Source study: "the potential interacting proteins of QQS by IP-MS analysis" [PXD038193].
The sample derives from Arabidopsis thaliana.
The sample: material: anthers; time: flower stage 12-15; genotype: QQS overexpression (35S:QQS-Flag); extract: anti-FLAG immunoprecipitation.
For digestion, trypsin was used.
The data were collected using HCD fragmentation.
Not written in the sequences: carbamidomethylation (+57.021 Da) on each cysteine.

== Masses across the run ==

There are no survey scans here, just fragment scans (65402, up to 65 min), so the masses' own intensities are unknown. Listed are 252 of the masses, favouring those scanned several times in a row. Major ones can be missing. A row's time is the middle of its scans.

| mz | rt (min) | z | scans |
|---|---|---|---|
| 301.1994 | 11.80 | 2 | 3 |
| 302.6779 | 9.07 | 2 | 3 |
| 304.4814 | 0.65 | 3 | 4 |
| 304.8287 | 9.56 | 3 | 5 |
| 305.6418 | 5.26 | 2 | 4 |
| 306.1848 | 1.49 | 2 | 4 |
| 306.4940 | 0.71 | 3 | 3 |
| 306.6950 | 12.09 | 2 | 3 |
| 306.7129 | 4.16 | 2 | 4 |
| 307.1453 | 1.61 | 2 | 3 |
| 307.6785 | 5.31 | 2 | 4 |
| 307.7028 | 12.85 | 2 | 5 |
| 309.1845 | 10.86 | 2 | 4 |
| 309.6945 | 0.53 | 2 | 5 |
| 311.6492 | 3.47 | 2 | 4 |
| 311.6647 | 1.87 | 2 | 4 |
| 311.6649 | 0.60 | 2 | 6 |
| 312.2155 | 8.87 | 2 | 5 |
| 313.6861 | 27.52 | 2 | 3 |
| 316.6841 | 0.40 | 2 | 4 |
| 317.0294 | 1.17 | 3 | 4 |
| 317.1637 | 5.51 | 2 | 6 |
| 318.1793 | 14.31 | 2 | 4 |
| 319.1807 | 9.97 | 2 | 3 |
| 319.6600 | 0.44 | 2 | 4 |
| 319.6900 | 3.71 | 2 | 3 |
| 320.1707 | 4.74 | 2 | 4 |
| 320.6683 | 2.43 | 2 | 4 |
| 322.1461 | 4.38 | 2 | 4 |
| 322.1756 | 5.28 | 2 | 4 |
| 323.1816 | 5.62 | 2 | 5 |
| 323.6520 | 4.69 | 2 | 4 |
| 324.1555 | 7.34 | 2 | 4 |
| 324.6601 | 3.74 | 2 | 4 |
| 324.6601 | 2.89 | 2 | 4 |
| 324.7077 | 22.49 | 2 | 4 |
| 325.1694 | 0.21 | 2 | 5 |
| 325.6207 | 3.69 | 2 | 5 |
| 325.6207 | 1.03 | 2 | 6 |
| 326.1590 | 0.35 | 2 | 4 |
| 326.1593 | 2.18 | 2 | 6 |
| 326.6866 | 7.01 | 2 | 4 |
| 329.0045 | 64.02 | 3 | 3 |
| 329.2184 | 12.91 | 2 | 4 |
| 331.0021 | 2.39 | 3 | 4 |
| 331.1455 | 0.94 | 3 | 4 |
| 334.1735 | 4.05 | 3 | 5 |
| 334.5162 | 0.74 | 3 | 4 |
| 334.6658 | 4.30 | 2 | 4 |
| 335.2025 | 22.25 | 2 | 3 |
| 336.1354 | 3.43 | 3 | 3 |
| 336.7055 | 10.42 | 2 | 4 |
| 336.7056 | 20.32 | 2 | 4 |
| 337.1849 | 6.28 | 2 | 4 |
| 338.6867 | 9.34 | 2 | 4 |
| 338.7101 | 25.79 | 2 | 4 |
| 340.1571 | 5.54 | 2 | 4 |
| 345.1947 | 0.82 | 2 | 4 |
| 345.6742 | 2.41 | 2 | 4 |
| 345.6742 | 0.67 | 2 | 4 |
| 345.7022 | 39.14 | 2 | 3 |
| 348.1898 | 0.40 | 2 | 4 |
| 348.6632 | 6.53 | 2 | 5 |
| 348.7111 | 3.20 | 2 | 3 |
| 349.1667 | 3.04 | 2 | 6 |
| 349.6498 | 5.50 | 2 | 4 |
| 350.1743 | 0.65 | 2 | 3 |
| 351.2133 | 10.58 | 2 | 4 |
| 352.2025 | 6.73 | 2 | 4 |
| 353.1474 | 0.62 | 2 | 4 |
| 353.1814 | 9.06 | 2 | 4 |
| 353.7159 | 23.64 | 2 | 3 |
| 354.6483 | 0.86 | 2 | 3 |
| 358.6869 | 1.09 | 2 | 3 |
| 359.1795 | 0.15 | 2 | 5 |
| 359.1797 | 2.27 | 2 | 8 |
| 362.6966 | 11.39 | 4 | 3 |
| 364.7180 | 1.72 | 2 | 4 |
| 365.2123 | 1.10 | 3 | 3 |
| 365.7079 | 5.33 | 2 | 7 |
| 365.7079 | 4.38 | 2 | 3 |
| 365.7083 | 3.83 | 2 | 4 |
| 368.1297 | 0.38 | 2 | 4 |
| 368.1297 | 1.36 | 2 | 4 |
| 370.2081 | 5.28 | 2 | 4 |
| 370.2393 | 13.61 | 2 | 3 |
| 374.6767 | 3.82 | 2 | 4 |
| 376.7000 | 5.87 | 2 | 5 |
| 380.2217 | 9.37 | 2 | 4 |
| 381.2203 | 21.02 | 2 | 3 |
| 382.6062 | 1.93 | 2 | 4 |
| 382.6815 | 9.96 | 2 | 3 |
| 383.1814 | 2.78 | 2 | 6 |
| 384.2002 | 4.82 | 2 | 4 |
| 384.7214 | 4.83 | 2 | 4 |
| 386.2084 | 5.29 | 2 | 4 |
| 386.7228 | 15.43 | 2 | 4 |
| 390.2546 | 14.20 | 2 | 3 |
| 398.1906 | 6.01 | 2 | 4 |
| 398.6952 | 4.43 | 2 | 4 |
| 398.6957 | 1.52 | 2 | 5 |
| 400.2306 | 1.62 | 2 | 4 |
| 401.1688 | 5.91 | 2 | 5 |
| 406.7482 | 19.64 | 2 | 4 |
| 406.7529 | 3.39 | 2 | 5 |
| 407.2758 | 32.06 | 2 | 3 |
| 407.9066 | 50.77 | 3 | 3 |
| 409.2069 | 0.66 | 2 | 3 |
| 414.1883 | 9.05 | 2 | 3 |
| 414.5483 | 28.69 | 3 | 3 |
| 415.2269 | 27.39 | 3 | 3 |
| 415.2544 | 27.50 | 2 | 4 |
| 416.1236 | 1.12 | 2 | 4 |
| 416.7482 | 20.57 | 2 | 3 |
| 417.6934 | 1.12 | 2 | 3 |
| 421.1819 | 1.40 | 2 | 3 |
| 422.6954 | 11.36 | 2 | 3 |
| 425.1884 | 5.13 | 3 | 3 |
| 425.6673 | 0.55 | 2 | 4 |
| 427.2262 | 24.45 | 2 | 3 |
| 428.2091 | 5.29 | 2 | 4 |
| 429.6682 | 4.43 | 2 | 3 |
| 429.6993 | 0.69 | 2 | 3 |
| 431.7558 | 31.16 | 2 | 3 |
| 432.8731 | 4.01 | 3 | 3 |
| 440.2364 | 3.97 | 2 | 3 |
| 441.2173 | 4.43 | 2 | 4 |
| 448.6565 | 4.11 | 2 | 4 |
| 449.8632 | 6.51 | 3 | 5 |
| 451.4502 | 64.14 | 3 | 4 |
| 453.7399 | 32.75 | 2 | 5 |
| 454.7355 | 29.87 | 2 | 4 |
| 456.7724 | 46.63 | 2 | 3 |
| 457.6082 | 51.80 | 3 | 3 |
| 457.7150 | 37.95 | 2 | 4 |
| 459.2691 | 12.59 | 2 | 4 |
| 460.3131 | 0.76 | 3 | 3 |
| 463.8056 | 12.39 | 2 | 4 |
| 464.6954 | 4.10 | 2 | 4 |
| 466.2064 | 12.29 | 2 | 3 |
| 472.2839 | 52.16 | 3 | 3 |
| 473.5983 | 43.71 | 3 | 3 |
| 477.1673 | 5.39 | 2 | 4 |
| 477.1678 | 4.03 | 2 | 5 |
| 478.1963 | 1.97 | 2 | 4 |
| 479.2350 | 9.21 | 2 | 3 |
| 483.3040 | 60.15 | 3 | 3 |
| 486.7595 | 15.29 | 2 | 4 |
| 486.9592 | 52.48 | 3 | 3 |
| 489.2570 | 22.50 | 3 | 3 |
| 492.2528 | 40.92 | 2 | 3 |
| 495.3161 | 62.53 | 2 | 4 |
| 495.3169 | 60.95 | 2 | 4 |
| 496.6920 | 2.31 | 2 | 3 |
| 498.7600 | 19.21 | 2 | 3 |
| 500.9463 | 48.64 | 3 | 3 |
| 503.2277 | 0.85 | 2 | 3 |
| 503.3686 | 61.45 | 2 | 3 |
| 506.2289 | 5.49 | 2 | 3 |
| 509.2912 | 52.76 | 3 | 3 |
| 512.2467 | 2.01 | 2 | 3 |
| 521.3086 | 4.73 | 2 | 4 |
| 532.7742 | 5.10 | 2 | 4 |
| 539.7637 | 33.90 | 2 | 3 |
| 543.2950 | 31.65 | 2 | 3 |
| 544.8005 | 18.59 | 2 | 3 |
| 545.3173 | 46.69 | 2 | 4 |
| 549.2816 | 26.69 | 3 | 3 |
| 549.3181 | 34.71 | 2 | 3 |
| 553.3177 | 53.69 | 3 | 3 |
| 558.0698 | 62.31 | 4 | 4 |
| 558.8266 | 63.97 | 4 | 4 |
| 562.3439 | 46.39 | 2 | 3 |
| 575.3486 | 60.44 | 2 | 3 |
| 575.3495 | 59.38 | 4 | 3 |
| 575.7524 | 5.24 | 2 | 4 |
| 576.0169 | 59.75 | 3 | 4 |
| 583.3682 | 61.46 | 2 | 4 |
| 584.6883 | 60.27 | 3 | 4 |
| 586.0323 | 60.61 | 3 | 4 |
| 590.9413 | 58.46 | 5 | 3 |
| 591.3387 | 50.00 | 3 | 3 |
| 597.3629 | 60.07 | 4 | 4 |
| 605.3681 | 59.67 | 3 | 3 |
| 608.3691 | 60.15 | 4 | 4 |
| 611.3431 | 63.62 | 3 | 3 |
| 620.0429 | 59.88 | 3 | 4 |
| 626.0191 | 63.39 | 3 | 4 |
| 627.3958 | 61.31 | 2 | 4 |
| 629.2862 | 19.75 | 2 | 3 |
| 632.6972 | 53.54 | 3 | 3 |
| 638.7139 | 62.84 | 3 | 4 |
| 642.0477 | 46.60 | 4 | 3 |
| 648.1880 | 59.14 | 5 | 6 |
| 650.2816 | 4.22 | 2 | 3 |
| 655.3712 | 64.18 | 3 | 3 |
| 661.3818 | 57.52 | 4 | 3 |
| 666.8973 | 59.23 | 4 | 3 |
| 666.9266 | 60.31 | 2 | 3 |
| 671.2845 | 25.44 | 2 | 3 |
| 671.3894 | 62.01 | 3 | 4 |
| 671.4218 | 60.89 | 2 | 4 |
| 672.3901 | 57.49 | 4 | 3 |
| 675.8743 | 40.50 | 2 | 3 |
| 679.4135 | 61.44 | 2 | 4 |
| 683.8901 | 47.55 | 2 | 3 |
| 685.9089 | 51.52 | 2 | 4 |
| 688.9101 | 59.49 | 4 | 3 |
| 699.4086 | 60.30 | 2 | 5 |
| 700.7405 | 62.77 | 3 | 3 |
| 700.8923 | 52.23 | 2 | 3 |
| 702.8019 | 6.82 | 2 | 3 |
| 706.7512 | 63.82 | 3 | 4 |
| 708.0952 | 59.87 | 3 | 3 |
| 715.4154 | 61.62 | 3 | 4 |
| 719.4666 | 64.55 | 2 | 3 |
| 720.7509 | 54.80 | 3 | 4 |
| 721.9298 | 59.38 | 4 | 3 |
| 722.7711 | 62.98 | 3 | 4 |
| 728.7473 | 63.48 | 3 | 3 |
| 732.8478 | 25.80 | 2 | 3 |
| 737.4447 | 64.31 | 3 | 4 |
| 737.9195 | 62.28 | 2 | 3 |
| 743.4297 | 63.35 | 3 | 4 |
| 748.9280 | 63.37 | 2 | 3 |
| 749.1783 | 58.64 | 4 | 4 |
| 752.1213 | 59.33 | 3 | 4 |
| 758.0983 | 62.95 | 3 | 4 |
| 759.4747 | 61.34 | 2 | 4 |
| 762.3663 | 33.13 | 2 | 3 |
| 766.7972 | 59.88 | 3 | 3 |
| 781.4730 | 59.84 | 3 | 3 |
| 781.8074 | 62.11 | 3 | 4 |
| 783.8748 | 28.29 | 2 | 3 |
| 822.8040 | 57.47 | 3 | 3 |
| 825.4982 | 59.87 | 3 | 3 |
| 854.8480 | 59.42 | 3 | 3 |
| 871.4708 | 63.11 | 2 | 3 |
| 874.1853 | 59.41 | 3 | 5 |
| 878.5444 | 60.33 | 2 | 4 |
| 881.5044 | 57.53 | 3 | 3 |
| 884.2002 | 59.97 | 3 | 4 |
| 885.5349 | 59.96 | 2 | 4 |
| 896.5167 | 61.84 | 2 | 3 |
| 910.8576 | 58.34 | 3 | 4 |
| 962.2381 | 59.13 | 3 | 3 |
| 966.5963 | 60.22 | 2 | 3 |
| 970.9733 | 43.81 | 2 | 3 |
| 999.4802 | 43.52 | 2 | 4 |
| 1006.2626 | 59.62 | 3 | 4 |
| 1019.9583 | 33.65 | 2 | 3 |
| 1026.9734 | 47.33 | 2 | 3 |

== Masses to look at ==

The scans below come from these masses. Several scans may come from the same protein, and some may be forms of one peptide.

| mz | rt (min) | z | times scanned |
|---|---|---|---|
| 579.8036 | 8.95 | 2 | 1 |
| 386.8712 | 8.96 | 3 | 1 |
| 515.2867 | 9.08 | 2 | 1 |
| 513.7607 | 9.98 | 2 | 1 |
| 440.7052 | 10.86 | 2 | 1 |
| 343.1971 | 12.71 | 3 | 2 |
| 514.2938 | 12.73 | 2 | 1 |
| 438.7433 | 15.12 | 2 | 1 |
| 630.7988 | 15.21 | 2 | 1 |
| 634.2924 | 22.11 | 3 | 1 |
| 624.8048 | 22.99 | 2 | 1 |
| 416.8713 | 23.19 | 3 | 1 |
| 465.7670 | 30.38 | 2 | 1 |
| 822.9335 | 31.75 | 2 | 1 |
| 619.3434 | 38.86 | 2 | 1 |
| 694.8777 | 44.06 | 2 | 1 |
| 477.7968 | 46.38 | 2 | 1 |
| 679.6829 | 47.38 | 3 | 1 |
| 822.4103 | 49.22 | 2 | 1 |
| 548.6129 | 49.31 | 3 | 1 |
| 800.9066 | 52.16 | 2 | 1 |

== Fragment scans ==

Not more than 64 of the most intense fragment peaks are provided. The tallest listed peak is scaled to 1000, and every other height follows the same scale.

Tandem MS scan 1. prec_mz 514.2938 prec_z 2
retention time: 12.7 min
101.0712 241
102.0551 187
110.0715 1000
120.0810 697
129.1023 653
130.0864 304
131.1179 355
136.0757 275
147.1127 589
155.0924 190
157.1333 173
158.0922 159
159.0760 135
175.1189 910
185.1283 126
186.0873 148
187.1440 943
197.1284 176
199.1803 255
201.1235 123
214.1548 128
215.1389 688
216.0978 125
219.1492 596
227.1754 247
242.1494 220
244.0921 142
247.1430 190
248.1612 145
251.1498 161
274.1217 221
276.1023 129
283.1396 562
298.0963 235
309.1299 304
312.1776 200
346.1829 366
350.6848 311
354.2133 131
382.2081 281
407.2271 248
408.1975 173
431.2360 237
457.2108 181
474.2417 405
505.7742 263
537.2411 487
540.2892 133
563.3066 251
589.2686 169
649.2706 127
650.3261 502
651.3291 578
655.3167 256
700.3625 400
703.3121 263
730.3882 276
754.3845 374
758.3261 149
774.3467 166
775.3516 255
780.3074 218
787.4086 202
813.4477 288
Fragment assignments: 110.07 imm(H); 129.10 y1-H2O+; 130.09 y1-NH3+; 147.11 y1+; 187.14 a2+; 197.13 b2-H2O+; 215.14 b2+; 248.16 y2+; 350.68 y6++; 407.23 y7++; 505.77 precursor-NH3++; 563.31 y5+; 700.36 y6+; 813.45 y7+
Match: TLIHTDVTK
Reliability: 99%
Likely interfering peptide: NGHVEIIANDQGNR (3+), giving 175.12 y1+; 309.13 b3+; 346.18 y3+; 408.20 b4+; 474.24 y4+; 537.24 b5+; 589.27 y5+; 650.33 b6+; 703.31 y6+; 774.35 y7+

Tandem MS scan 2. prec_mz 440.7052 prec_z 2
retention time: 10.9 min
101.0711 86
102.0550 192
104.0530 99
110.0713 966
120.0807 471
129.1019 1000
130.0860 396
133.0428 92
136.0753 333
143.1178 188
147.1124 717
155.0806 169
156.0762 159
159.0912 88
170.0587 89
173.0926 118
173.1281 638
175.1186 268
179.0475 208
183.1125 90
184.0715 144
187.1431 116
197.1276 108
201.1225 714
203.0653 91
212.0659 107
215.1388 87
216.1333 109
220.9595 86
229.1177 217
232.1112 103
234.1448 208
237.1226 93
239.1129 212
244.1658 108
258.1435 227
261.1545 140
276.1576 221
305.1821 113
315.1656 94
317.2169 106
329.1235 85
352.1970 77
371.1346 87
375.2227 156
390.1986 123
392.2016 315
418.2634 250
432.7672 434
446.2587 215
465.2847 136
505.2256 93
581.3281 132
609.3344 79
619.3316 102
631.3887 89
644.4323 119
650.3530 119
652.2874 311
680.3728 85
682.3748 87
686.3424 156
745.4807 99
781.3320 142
Fragment assignments: 102.06 imm(E); 120.08 imm(F); 129.10 y1-H2O+; 130.09 y1-NH3+; 147.11 y1+; 201.12 a2+; 229.12 b2+; 261.15 y3+; 390.20 y4+; 505.23 y5+; 652.29 y6+; 781.33 y7+
Match: VEFDEGGK
Reliability: 99%

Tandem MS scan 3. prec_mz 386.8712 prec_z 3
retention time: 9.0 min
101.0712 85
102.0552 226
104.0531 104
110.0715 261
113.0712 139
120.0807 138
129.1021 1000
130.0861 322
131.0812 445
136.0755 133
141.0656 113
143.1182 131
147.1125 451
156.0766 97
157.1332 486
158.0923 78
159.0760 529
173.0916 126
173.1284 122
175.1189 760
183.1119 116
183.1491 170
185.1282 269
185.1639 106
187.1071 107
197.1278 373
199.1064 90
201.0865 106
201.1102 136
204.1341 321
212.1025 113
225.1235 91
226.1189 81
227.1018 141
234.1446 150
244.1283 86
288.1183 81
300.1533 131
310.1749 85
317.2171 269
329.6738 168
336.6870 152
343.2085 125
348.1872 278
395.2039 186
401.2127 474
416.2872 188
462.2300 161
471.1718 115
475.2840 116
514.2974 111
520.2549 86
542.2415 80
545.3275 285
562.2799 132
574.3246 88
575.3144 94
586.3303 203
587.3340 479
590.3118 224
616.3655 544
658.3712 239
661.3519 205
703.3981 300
Fragment assignments: 102.06 imm(E); 129.10 y1-H2O+; 130.09 y1-NH3+; 131.08 y2++; 147.11 y1+; 244.13 y2-NH3+; 348.19 y3+; 562.28 y5+
Match: KLPEEDVSNK
Reliability: 90%

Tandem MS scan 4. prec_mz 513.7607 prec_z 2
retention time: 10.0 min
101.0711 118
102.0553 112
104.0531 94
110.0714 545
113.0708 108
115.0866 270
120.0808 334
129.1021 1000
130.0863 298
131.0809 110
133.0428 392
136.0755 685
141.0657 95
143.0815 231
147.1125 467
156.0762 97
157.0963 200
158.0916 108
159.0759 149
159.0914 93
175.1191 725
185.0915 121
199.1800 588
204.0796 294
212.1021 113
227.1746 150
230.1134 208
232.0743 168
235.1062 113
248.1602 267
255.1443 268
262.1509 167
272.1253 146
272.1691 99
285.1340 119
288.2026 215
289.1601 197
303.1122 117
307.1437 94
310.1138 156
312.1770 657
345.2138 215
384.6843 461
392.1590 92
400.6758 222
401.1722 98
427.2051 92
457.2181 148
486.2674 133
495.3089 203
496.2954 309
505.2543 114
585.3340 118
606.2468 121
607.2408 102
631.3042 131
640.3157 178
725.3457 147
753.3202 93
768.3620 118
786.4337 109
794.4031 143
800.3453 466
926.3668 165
Fragment assignments: 110.07 imm(H); 133.04 imm(C(cam)); 158.09 y1-NH3+; 175.12 y1+; 199.18 a2+; 227.17 b2+; 312.18 y2+; 392.16 y6-NH3++; 400.68 y6++; 427.21 y3+; 457.22 y7++; 640.32 y5+; 800.35 y6+
Match: LLCNVDHR
Reliability: 99%

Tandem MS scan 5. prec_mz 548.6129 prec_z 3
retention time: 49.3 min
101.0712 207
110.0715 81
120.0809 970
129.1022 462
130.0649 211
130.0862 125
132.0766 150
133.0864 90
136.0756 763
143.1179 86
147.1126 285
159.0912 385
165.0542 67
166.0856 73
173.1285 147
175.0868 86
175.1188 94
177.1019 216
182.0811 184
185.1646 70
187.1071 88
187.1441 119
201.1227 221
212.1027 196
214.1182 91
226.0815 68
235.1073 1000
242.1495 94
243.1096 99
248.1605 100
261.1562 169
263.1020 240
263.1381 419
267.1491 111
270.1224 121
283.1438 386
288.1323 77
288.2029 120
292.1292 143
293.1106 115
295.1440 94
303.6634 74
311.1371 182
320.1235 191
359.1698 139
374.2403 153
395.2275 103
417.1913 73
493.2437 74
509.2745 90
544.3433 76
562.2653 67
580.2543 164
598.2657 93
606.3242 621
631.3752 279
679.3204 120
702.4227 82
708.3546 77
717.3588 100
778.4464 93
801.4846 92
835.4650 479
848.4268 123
Fragment assignments: 101.07 imm(Q); 120.08 imm(F); 129.10 y1-H2O+; 130.09 y1-NH3+; 136.08 imm(Y); 147.11 y1+; 159.09 imm(W); 248.16 y2+; 283.14 a2+; 303.66 y5++; 311.14 b2+; 359.17 PNF internal; 395.23 y3+; 509.27 y4+; 580.25 b4-H2O+; 598.27 b4+; 606.32 y5+; 679.32 b5-H2O+; 717.36 y6-NH3+; 848.43 y7+
Match: YFWTVVNQPNFTK
Reliability: 99%
Likely interfering peptide: DFGFSGILGGK (2+), giving 261.16 y3+; 263.10 b2+; 320.12 b3+; 374.24 y4+; 544.34 y6+; 631.38 y7+; 778.45 y8+; 835.47 y9+

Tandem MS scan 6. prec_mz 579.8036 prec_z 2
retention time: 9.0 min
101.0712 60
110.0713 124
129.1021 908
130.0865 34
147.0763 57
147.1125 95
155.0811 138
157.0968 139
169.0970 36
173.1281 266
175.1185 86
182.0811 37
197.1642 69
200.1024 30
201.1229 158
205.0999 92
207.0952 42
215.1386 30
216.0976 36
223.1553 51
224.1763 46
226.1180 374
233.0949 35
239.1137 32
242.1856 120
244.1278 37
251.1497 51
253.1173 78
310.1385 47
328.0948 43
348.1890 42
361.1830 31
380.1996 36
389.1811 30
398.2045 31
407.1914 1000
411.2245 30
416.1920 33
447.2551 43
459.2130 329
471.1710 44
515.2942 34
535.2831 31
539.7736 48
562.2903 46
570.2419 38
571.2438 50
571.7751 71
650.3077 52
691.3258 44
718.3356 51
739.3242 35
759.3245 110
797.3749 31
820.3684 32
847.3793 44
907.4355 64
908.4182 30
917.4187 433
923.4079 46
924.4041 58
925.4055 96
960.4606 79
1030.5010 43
Fragment assignments: 129.10 y1-H2O+; 130.09 y1-NH3+; 147.11 y1+; 224.18 b2-H2O+; 242.19 b2+; 244.13 y2-NH3+; 348.19 y3+; 447.26 y4+; 459.21 y8++; 471.17 PEED internal; 570.24 PEEDV internal; 691.33 y6+; 820.37 y7+; 917.42 y8+; 1030.50 y9+
Match: KLPEEDVSNK
Reliability: 99%

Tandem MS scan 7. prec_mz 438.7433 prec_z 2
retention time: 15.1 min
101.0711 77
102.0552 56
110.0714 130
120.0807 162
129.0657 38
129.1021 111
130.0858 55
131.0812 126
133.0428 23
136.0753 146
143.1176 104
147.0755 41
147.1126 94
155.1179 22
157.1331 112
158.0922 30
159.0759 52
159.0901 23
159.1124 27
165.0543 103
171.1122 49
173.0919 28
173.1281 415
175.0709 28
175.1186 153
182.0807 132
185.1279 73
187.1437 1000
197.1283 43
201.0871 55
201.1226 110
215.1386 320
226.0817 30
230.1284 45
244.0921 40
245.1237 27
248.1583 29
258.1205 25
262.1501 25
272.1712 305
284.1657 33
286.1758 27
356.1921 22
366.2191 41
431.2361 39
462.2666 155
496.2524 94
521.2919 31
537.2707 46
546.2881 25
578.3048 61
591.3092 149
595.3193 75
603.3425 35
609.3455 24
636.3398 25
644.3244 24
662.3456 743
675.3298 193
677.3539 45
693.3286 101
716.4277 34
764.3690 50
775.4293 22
Fragment assignments: 102.06 imm(E); 157.13 LA-CO internal; 158.09 y1-NH3+; 173.09 AE-CO internal; 173.13 SL-CO internal; 175.12 y1+; 185.13 LA internal; 187.14 a2+; 197.13 b2-H2O+; 201.09 AE internal; 201.12 SL internal; 215.14 b2+; 245.12 y2-NH3+; 262.15 y2+; 286.18 b3+; 462.27 y4+; 591.31 y5+; 662.35 y6+; 775.43 y7+
Match: TLAESLSR
Reliability: 99%

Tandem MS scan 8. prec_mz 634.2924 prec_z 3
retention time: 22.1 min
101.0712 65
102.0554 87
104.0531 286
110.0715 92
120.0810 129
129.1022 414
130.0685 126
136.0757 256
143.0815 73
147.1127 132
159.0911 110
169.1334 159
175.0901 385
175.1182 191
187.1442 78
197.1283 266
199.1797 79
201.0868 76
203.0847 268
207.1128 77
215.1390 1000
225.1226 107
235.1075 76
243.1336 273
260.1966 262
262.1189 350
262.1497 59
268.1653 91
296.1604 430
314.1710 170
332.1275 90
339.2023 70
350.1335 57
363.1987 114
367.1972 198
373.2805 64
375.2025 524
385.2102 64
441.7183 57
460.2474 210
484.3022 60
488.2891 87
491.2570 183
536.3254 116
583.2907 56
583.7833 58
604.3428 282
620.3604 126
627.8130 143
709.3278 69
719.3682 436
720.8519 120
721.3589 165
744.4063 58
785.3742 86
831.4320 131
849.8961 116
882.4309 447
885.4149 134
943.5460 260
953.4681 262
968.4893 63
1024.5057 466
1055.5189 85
Fragment assignments: 101.07 imm(Q); 102.06 imm(E); 104.05 imm(M); 110.07 imm(H); 159.09 imm(W); 175.09 a2+; 175.12 y1+; 203.08 b2+; 332.13 b3+; 363.20 y3+; 460.25 y4+; 583.29 y11-H2O++; 583.78 y11-NH3++; 627.81 y12++; 720.85 y13++; 721.36 y13++ isotope; 744.41 y7+; 785.37 y14++; 831.43 y8+; 849.90 y15++; 885.41 y16++; 968.49 y9+; 1055.52 y10+
Match: MAEEWAQSHSGNLPSTR
Reliability: 99%

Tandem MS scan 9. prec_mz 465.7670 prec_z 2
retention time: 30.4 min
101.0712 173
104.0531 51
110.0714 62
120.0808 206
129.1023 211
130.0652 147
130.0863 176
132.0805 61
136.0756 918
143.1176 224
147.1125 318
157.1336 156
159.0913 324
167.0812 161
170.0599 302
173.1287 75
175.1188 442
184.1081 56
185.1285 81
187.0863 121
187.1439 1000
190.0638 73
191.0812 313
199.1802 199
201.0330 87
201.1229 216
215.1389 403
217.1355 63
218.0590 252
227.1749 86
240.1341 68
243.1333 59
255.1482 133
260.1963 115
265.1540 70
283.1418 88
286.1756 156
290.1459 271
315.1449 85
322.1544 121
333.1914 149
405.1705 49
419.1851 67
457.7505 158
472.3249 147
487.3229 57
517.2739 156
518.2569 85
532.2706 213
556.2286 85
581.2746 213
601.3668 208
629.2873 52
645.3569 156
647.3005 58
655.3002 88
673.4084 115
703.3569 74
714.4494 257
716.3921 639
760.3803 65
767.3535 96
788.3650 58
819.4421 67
Fragment assignments: 175.12 y1+; 187.14 a2+; 215.14 b2+; 286.18 b3+; 290.15 y2+; 419.19 y3+; 532.27 y4+; 645.36 y5+; 716.39 y6+
Match: TLAILEDR
Reliability: 99%

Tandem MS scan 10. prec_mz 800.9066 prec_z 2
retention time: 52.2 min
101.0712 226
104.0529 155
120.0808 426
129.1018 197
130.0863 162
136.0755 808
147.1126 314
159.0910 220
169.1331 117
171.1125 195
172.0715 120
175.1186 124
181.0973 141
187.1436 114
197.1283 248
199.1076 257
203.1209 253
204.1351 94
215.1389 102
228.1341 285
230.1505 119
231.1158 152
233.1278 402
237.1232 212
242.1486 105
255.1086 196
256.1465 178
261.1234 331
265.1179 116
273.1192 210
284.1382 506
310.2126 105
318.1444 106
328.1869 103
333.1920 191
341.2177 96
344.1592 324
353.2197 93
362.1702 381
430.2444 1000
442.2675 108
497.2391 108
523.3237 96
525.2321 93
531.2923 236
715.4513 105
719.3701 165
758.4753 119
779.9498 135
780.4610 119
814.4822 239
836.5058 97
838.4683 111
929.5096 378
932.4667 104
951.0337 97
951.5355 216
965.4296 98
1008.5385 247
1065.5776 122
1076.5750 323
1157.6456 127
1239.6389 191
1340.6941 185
Fragment assignments: 120.08 imm(F); 129.10 y1-H2O+; 130.09 y1-NH3+; 136.08 imm(Y); 147.11 y1+; 159.09 imm(W); 171.11 GL internal; 181.10 PT-H2O internal; 187.14 LT-CO internal; 197.13 LT-H2O internal; 199.11 PT internal; 215.14 LT internal; 233.13 a2+; 237.12 TY-CO internal; 256.15 PW-CO internal; 261.12 b2+; 265.12 TY internal; 284.14 PW internal; 333.19 y2+; 344.16 b3-H2O+; 362.17 b3+; 430.24 y3+; 497.24 a4+; 525.23 b4+; 531.29 y4+; 719.37 y12++; 814.48 y7+; 929.51 y8+; 1076.58 y9+; 1239.64 y10+; 1340.69 y11+
Match: YPTYFN(deam)GLLTPWK
Reliability: 99%

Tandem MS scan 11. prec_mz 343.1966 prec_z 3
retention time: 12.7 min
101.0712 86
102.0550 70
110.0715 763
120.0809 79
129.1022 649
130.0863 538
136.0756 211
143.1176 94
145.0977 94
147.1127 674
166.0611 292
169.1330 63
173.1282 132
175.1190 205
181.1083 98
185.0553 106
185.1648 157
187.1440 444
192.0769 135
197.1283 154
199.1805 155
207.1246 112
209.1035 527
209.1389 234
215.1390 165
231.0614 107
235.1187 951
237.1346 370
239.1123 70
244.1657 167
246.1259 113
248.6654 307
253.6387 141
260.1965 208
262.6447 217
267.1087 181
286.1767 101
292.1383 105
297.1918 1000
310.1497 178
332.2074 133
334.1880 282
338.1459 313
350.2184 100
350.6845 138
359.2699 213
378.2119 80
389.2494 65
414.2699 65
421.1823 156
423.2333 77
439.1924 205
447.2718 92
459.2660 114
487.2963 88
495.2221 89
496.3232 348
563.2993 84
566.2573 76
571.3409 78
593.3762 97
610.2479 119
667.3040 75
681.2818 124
Same neutral mass as scan 1, at another charge and at about the same time. The peaks in common include scan 1's b2+, y1+, y5+ and y6++.
Fragment assignments: 110.07 imm(H); 129.10 y1-H2O+; 130.09 y1-NH3+; 147.11 y1+; 187.14 a2+; 197.13 b2-H2O+; 215.14 b2+; 350.68 y6++; 447.27 b4-H2O+; 563.30 y5+
Match: TLIHTDVTK
Reliability: 98%

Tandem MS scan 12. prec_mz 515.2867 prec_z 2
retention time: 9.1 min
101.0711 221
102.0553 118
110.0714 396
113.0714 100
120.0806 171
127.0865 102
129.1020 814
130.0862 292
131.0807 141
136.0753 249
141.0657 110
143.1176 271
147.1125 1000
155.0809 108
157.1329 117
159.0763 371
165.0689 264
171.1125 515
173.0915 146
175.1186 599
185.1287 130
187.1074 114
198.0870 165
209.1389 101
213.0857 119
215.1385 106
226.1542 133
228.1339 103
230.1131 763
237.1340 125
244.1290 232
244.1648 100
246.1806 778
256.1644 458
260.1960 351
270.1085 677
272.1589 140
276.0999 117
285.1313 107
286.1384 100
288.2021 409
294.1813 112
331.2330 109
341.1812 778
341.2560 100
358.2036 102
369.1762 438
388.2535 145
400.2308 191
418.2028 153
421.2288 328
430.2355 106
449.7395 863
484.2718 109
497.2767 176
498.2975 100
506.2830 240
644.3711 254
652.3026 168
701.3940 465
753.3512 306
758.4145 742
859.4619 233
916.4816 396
Fragment assignments: 101.07 imm(Q); 129.10 y1-H2O+; 130.09 y1-NH3+; 143.12 a2+; 147.11 y1+; 171.11 b2+; 244.16 a3+; 260.20 y2+; 272.16 b3+; 294.18 y5++; 388.25 y3+; 421.23 y9-H2O++; 430.24 y9++; 449.74 y10-H2O++; 506.28 precursor-H2O++; 644.37 y6+; 701.39 y7+; 753.35 b9-NH3+; 758.41 y8+; 859.46 y9+; 916.48 y10+
Match: LGTGGGAQQIK
Reliability: 99%

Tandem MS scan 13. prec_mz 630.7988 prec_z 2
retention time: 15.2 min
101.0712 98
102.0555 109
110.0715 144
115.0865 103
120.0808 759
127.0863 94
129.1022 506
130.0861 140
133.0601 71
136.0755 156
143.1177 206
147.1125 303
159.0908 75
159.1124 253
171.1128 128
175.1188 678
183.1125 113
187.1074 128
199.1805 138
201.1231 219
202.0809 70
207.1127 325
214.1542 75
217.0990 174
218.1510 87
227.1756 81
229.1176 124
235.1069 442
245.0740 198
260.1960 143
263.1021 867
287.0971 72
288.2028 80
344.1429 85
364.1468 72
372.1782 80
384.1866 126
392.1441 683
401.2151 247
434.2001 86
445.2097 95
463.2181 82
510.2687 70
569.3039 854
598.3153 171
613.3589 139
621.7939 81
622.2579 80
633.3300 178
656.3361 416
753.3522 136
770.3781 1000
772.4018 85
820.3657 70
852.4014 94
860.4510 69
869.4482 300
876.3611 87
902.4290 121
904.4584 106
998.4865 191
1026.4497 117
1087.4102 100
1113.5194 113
Fragment assignments: 102.06 imm(E); 120.08 imm(F); 175.12 y1+; 201.12 EV-CO internal; 202.08 NS internal; 229.12 EV internal; 235.11 a2+; 263.10 b2+; 344.14 DEV internal; 364.15 a3+; 384.19 y3-NH3+; 392.14 b3+; 401.22 y3+; 569.30 y5+; 621.79 precursor-H2O++; 656.34 y6+; 753.35 y7-NH3+; 770.38 y7+; 869.45 y8+; 998.49 y9+; 1113.52 y10+
Match: FDEVNSPAPER
Reliability: 99%

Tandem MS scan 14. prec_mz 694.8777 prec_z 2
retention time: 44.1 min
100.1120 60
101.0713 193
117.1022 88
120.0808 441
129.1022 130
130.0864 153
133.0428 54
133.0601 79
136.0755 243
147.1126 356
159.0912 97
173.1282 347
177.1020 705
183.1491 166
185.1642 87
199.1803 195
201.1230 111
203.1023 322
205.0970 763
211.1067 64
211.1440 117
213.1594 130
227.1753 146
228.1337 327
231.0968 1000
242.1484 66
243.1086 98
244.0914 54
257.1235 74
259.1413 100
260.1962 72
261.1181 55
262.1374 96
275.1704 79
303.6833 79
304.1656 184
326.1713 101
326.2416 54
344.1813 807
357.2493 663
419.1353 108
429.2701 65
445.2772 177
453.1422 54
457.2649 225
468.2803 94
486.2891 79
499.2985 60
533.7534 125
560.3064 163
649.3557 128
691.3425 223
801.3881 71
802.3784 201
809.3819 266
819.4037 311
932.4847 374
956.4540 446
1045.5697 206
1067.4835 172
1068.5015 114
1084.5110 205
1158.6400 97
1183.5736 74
Fragment assignments: 101.07 imm(Q); 129.10 y1-H2O+; 130.09 y1-NH3+; 147.11 y1+; 203.10 a2+; 231.10 b2+; 275.17 y2+; 326.17 b3-H2O+; 344.18 b3+; 429.27 a4+; 445.28 y4+; 457.26 b4+; 560.31 y5+; 691.34 y6+; 801.39 y7-H2O+; 802.38 y7-NH3+; 819.40 y7+; 932.48 y8+; 1045.57 y9+
Match: TELLIQMDGLQK
Reliability: 99%

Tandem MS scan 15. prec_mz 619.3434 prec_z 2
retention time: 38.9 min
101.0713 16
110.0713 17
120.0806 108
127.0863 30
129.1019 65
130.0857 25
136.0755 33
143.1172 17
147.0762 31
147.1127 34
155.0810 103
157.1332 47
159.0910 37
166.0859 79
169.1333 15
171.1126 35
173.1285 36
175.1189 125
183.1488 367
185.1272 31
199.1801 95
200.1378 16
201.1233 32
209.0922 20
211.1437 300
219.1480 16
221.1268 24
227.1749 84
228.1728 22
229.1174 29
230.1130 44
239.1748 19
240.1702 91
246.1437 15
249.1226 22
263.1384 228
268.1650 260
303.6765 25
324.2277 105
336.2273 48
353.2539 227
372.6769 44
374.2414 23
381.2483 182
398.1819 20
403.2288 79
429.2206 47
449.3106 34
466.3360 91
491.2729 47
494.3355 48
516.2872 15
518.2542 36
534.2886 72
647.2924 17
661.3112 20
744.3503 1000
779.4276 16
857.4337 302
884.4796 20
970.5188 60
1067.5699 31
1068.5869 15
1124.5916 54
Fragment assignments: 127.09 GP-CO internal; 143.12 a2+; 155.08 GP internal; 171.11 b2+; 175.12 y1+; 183.15 PI-CO internal; 199.18 IL-CO internal; 201.12 DI-CO internal; 211.14 PI internal; 227.17 IL internal; 229.12 DI internal; 240.17 a3+; 268.17 b3+; 324.23 PIL internal; 353.25 a4+; 372.68 y6++; 381.25 b4+; 403.23 y3+; 429.22 y7++; 466.34 a5+; 494.34 b5+; 518.25 y4+; 534.29 y9++; 647.29 y5+; 744.35 y6+; 857.43 y7+; 970.52 y8+; 1067.57 y9+; 1124.59 y10+
Match: IGPILPEDIDR
Reliability: 99%

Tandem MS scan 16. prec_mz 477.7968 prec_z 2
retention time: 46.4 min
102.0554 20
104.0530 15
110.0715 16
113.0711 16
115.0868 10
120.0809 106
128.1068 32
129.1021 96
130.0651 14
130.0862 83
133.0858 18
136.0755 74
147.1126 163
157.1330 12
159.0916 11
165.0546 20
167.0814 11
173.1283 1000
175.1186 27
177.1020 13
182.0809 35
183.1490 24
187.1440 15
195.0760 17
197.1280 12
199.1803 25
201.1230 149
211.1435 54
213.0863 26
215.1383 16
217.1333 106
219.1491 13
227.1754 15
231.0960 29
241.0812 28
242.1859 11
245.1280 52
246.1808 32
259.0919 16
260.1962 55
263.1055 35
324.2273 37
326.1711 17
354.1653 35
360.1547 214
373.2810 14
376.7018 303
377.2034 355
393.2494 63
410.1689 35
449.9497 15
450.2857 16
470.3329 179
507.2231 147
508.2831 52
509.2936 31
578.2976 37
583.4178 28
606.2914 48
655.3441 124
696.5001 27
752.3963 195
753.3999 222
Fragment assignments: 102.06 a1+; 129.10 y1-H2O+; 130.09 y1-NH3+; 147.11 y1+; 231.10 a2+; 241.08 b2-H2O+; 242.19 y2-H2O+; 259.09 b2+; 260.20 y2+; 354.17 b3-H2O+; 373.28 y3+; 470.33 y4+; 583.42 y5+; 696.50 y6+
Match: EELLPLLK
Reliability: 45%
Competing matches: EELLPILK [45%]
Mass alone cannot separate the I and L versions.

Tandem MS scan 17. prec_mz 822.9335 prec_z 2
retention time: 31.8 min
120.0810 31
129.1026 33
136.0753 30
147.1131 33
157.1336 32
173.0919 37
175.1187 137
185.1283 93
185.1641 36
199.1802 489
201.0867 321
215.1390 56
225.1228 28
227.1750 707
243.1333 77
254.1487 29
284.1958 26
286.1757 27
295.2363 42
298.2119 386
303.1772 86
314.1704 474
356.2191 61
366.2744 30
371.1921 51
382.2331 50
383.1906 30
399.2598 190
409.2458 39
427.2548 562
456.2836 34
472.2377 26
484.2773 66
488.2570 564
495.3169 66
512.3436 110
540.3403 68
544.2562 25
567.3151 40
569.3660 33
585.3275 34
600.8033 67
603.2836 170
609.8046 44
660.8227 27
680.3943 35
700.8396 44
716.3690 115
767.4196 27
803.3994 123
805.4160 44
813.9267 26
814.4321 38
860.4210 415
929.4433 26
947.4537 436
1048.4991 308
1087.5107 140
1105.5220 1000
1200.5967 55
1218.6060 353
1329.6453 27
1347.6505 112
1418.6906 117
Fragment assignments: 157.13 LA-CO internal; 173.09 AE-CO internal; 175.12 y1+; 185.13 LA internal; 199.18 a2+; 201.09 AE internal; 215.14 EL-CO internal; 225.12 EL-H2O internal; 227.18 b2+; 243.13 EL internal; 298.21 b3+; 303.18 y2+; 314.17 LAE internal; 371.19 AELG internal; 399.26 a4+; 409.25 b4-H2O+; 427.25 b4+; 488.26 y4+; 512.34 a5+; 540.34 b5+; 544.26 y11-H2O++; 600.80 y12-H2O++; 603.28 y5+; 609.80 y12++; 680.39 b7-H2O+; 700.84 y14-H2O++; 716.37 y6+; 803.40 y7+; 813.93 precursor-H2O++; 814.43 precursor-H2O++ isotope; 860.42 y8+; 929.44 y9-H2O+; 947.45 y9+; 1048.50 y10+; 1087.51 y11-H2O+; 1105.52 y11+; 1200.60 y12-H2O+; 1218.61 y12+; 1329.65 y13-H2O+; 1347.65 y13+; 1418.69 y14+
Match: LLAELGTSGSLDGQQR
Reliability: 99%

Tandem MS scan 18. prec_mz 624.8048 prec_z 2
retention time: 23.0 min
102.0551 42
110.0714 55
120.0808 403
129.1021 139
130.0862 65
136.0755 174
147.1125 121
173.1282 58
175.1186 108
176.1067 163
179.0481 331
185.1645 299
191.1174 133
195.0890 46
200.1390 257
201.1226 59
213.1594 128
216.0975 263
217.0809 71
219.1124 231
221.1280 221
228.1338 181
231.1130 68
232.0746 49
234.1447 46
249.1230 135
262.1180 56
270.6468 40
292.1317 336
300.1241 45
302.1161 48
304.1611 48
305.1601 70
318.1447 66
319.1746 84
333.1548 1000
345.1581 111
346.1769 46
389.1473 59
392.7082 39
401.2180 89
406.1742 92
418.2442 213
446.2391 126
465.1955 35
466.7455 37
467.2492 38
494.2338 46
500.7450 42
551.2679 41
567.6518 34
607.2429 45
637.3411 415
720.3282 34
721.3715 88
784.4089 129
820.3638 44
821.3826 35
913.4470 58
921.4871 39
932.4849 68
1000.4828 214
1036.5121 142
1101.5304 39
Fragment assignments: 102.06 imm(E); 110.07 imm(H); 120.08 imm(F); 175.12 y1+; 221.13 a2+; 231.11 b2-H2O+; 249.12 b2+; 304.16 y2+; 318.14 b3-H2O+; 319.17 y5++; 392.71 y6++; 465.20 b4+; 500.75 y8++; 551.27 y9++; 637.34 y5+; 784.41 y6+; 913.45 y7+; 1000.48 y8+; 1101.53 y9+
Match: FTSEFPHVER
Reliability: 99%

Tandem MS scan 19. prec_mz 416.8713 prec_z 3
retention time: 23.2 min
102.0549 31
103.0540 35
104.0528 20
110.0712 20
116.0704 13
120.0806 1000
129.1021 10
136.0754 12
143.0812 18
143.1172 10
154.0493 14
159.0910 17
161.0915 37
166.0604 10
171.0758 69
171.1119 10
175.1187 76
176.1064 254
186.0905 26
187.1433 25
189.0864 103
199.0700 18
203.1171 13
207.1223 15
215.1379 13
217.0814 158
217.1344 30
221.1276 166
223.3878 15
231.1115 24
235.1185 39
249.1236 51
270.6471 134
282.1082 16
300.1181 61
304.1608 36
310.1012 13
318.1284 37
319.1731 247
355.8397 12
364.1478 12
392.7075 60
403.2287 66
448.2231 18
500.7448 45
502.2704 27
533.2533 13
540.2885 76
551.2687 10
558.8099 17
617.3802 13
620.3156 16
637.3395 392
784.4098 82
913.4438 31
Same neutral mass as scan 18, in a different charge state and at about the same time. The peaks in common include that scan's y2+, y5+, y5++, y6+, y6++, y7+, y8++ and y9++.
Fragment assignments: 102.05 imm(E); 110.07 imm(H); 120.08 imm(F); 161.09 TS-CO internal; 171.08 TS-H2O internal; 175.12 y1+; 189.09 TS internal; 199.07 SE-H2O internal; 207.12 PH-CO internal; 217.08 SE internal; 221.13 a2+; 231.11 b2-H2O+; 235.12 PH internal; 249.12 b2+; 270.65 y4++; 300.12 TSE-H2O internal; 304.16 y2+; 318.13 TSE internal; 319.17 y5++; 364.15 SEF internal; 392.71 y6++; 403.23 y3+; 448.22 y7-H2O++; 500.74 y8++; 540.29 y4+; 551.27 y9++; 620.32 y5-NH3+; 637.34 y5+; 784.41 y6+; 913.44 y7+
Match: FTSEFPHVER
Reliability: 99%

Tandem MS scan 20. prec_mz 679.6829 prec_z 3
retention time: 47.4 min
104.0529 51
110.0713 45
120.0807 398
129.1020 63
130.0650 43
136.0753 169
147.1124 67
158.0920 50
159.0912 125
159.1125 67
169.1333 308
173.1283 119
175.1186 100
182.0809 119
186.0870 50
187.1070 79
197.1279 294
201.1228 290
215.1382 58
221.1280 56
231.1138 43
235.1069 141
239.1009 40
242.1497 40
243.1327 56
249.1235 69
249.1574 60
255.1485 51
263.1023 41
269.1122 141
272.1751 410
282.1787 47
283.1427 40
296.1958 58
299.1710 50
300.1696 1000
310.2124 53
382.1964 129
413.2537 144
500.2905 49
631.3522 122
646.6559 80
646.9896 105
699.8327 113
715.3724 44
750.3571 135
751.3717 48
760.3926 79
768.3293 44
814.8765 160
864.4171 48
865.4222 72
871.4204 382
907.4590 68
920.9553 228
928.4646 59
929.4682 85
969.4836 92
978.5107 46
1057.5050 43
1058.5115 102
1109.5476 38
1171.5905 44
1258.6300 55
Fragment assignments: 120.08 imm(F); 158.09 y1-NH3+; 169.13 a2+; 175.12 y1+; 197.13 b2+; 296.20 b3+; 299.17 NAI internal; 310.21 PVL internal; 413.25 y4-NH3+; 631.35 y6+; 646.66 y18+++; 646.99 y18+++ isotope; 699.83 y13++; 750.36 y14++; 760.39 y7+; 814.88 y15++; 871.42 y16++; 907.46 y8+; 920.96 y17++; 969.48 y18++
Match: VPVLETPEGSVFESNAIAR plus a sodium ion in place of a proton (+21.982 Da), site not determined
Reliability: 90%

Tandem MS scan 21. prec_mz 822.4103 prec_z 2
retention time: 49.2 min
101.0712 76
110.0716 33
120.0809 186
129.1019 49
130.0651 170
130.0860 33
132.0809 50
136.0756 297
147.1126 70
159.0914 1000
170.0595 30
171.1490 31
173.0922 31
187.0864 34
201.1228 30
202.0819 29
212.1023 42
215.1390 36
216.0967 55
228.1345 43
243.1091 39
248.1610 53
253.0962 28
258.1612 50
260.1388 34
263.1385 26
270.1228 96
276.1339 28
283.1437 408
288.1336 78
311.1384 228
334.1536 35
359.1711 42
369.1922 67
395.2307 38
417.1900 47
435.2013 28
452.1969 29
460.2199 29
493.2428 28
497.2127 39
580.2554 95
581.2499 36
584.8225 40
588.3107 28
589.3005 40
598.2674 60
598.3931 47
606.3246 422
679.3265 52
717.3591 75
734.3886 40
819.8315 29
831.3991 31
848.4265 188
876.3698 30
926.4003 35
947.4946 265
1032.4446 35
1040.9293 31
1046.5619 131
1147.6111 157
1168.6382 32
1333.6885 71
The same neutral mass as scan 5, at another charge and at about the same time. Shared peaks include scan 5's b2+, b4+, y1+, y2+, y3+, y5+ and y7+.
Fragment assignments: 101.07 imm(Q); 120.08 imm(F); 129.10 y1-H2O+; 130.09 y1-NH3+; 136.08 imm(Y); 147.11 y1+; 159.09 imm(W); 201.12 TV internal; 212.10 PN internal; 243.11 NQ internal; 248.16 y2+; 260.14 WT-CO internal; 270.12 WT-H2O internal; 283.14 a2+; 288.13 WT internal; 311.14 b2+; 334.15 FW internal; 359.17 PNF internal; 395.23 y3+; 417.19 FWT-H2O internal; 435.20 FWT internal; 460.22 PNFT internal; 497.21 b3+; 580.26 b4-H2O+; 588.31 y5-H2O+; 589.30 y5-NH3+; 598.27 b4+; 606.32 y5+; 679.33 b5-H2O+; 717.36 y6-NH3+; 734.39 y6+; 831.40 y7-NH3+; 848.43 y7+; 947.49 y8+; 1046.56 y9+; 1147.61 y10+; 1333.69 y11+
Match: YFWTVVNQPNFTK
Reliability: 99%

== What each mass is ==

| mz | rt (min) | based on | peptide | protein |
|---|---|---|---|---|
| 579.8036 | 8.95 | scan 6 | KLPEEDVSNK | CCP1 |
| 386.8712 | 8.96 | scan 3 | KLPEEDVSNK | CCP1 |
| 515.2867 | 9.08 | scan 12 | LGTGGGAQQIK | non-specific serine/threonine protein kinase (Q8GUH5) |
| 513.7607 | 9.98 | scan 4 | LLCNVDHR | non-specific serine/threonine protein kinase (Q8GUH5) |
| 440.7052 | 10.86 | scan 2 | VEFDEGGK | GDI2 |
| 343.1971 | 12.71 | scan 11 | TLIHTDVTK | GDI2 (or a close relative) |
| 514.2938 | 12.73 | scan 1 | TLIHTDVTK | GDI2 (or a close relative) |
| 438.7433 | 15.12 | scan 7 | TLAESLSR | CCP1 |
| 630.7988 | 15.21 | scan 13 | FDEVNSPAPER | non-specific serine/threonine protein kinase (Q8GUH5) |
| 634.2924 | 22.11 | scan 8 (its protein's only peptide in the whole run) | MAEEWAQSHSGNLPSTR | AXR1 (rests on one peptide) |
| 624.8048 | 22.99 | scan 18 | FTSEFPHVER | At1g09640 |
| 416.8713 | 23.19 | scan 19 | FTSEFPHVER | At1g09640 |
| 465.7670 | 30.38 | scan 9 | TLAILEDR | CCP1 |
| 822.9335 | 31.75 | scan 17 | LLAELGTSGSLDGQQR | EIF2B |
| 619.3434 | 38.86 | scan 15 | IGPILPEDIDR | CCP1 |
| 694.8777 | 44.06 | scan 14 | TELLIQMDGLQK | CCP1 |
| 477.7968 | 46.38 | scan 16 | EELLPLLK (I or L uncertain) | At4g24730 (or a close relative) |
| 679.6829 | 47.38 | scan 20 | VPVLETPEGSVFESNAIAR and a sodium ion in place of a proton (+21.982 Da), position not fixed by the fragments | At1g09640 |
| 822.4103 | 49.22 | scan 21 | YFWTVVNQPNFTK | At1g09640 |
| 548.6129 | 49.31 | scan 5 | YFWTVVNQPNFTK | At1g09640 |
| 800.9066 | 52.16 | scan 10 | YPTYFN(deam)GLLTPWK | CCP1 |

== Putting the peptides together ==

- Scans 1, 2 and 11: 2 peptides of Guanosine nucleotide diphosphate dissociation inhibitor 2 (GDI2, O24653). These scans cover residues 89-97 and 258-265 of its 444 residues. 1 of the peptides could also come from a close relative.
- Scans 3, 6, 7, 9, 10, 14 and 15: 6 peptides of AT2G34560 protein (CCP1, B9DGC0). These scans cover residues 28-37, 93-100, 134-146, 236-247, 335-342 and 354-364 of its 393 residues.
- Scans 4, 12 and 13: 3 peptides of non-specific serine/threonine protein kinase (At4g33080, Q8GUH5). These scans cover residues 379-397 and 433-443 of its 519 residues.
- Scans 5, 18, 19, 20 and 21: 3 peptides of Probable elongation factor 1-gamma 1 (At1g09640, O04487). These scans cover residues 54-72 and 179-201 of its 414 residues.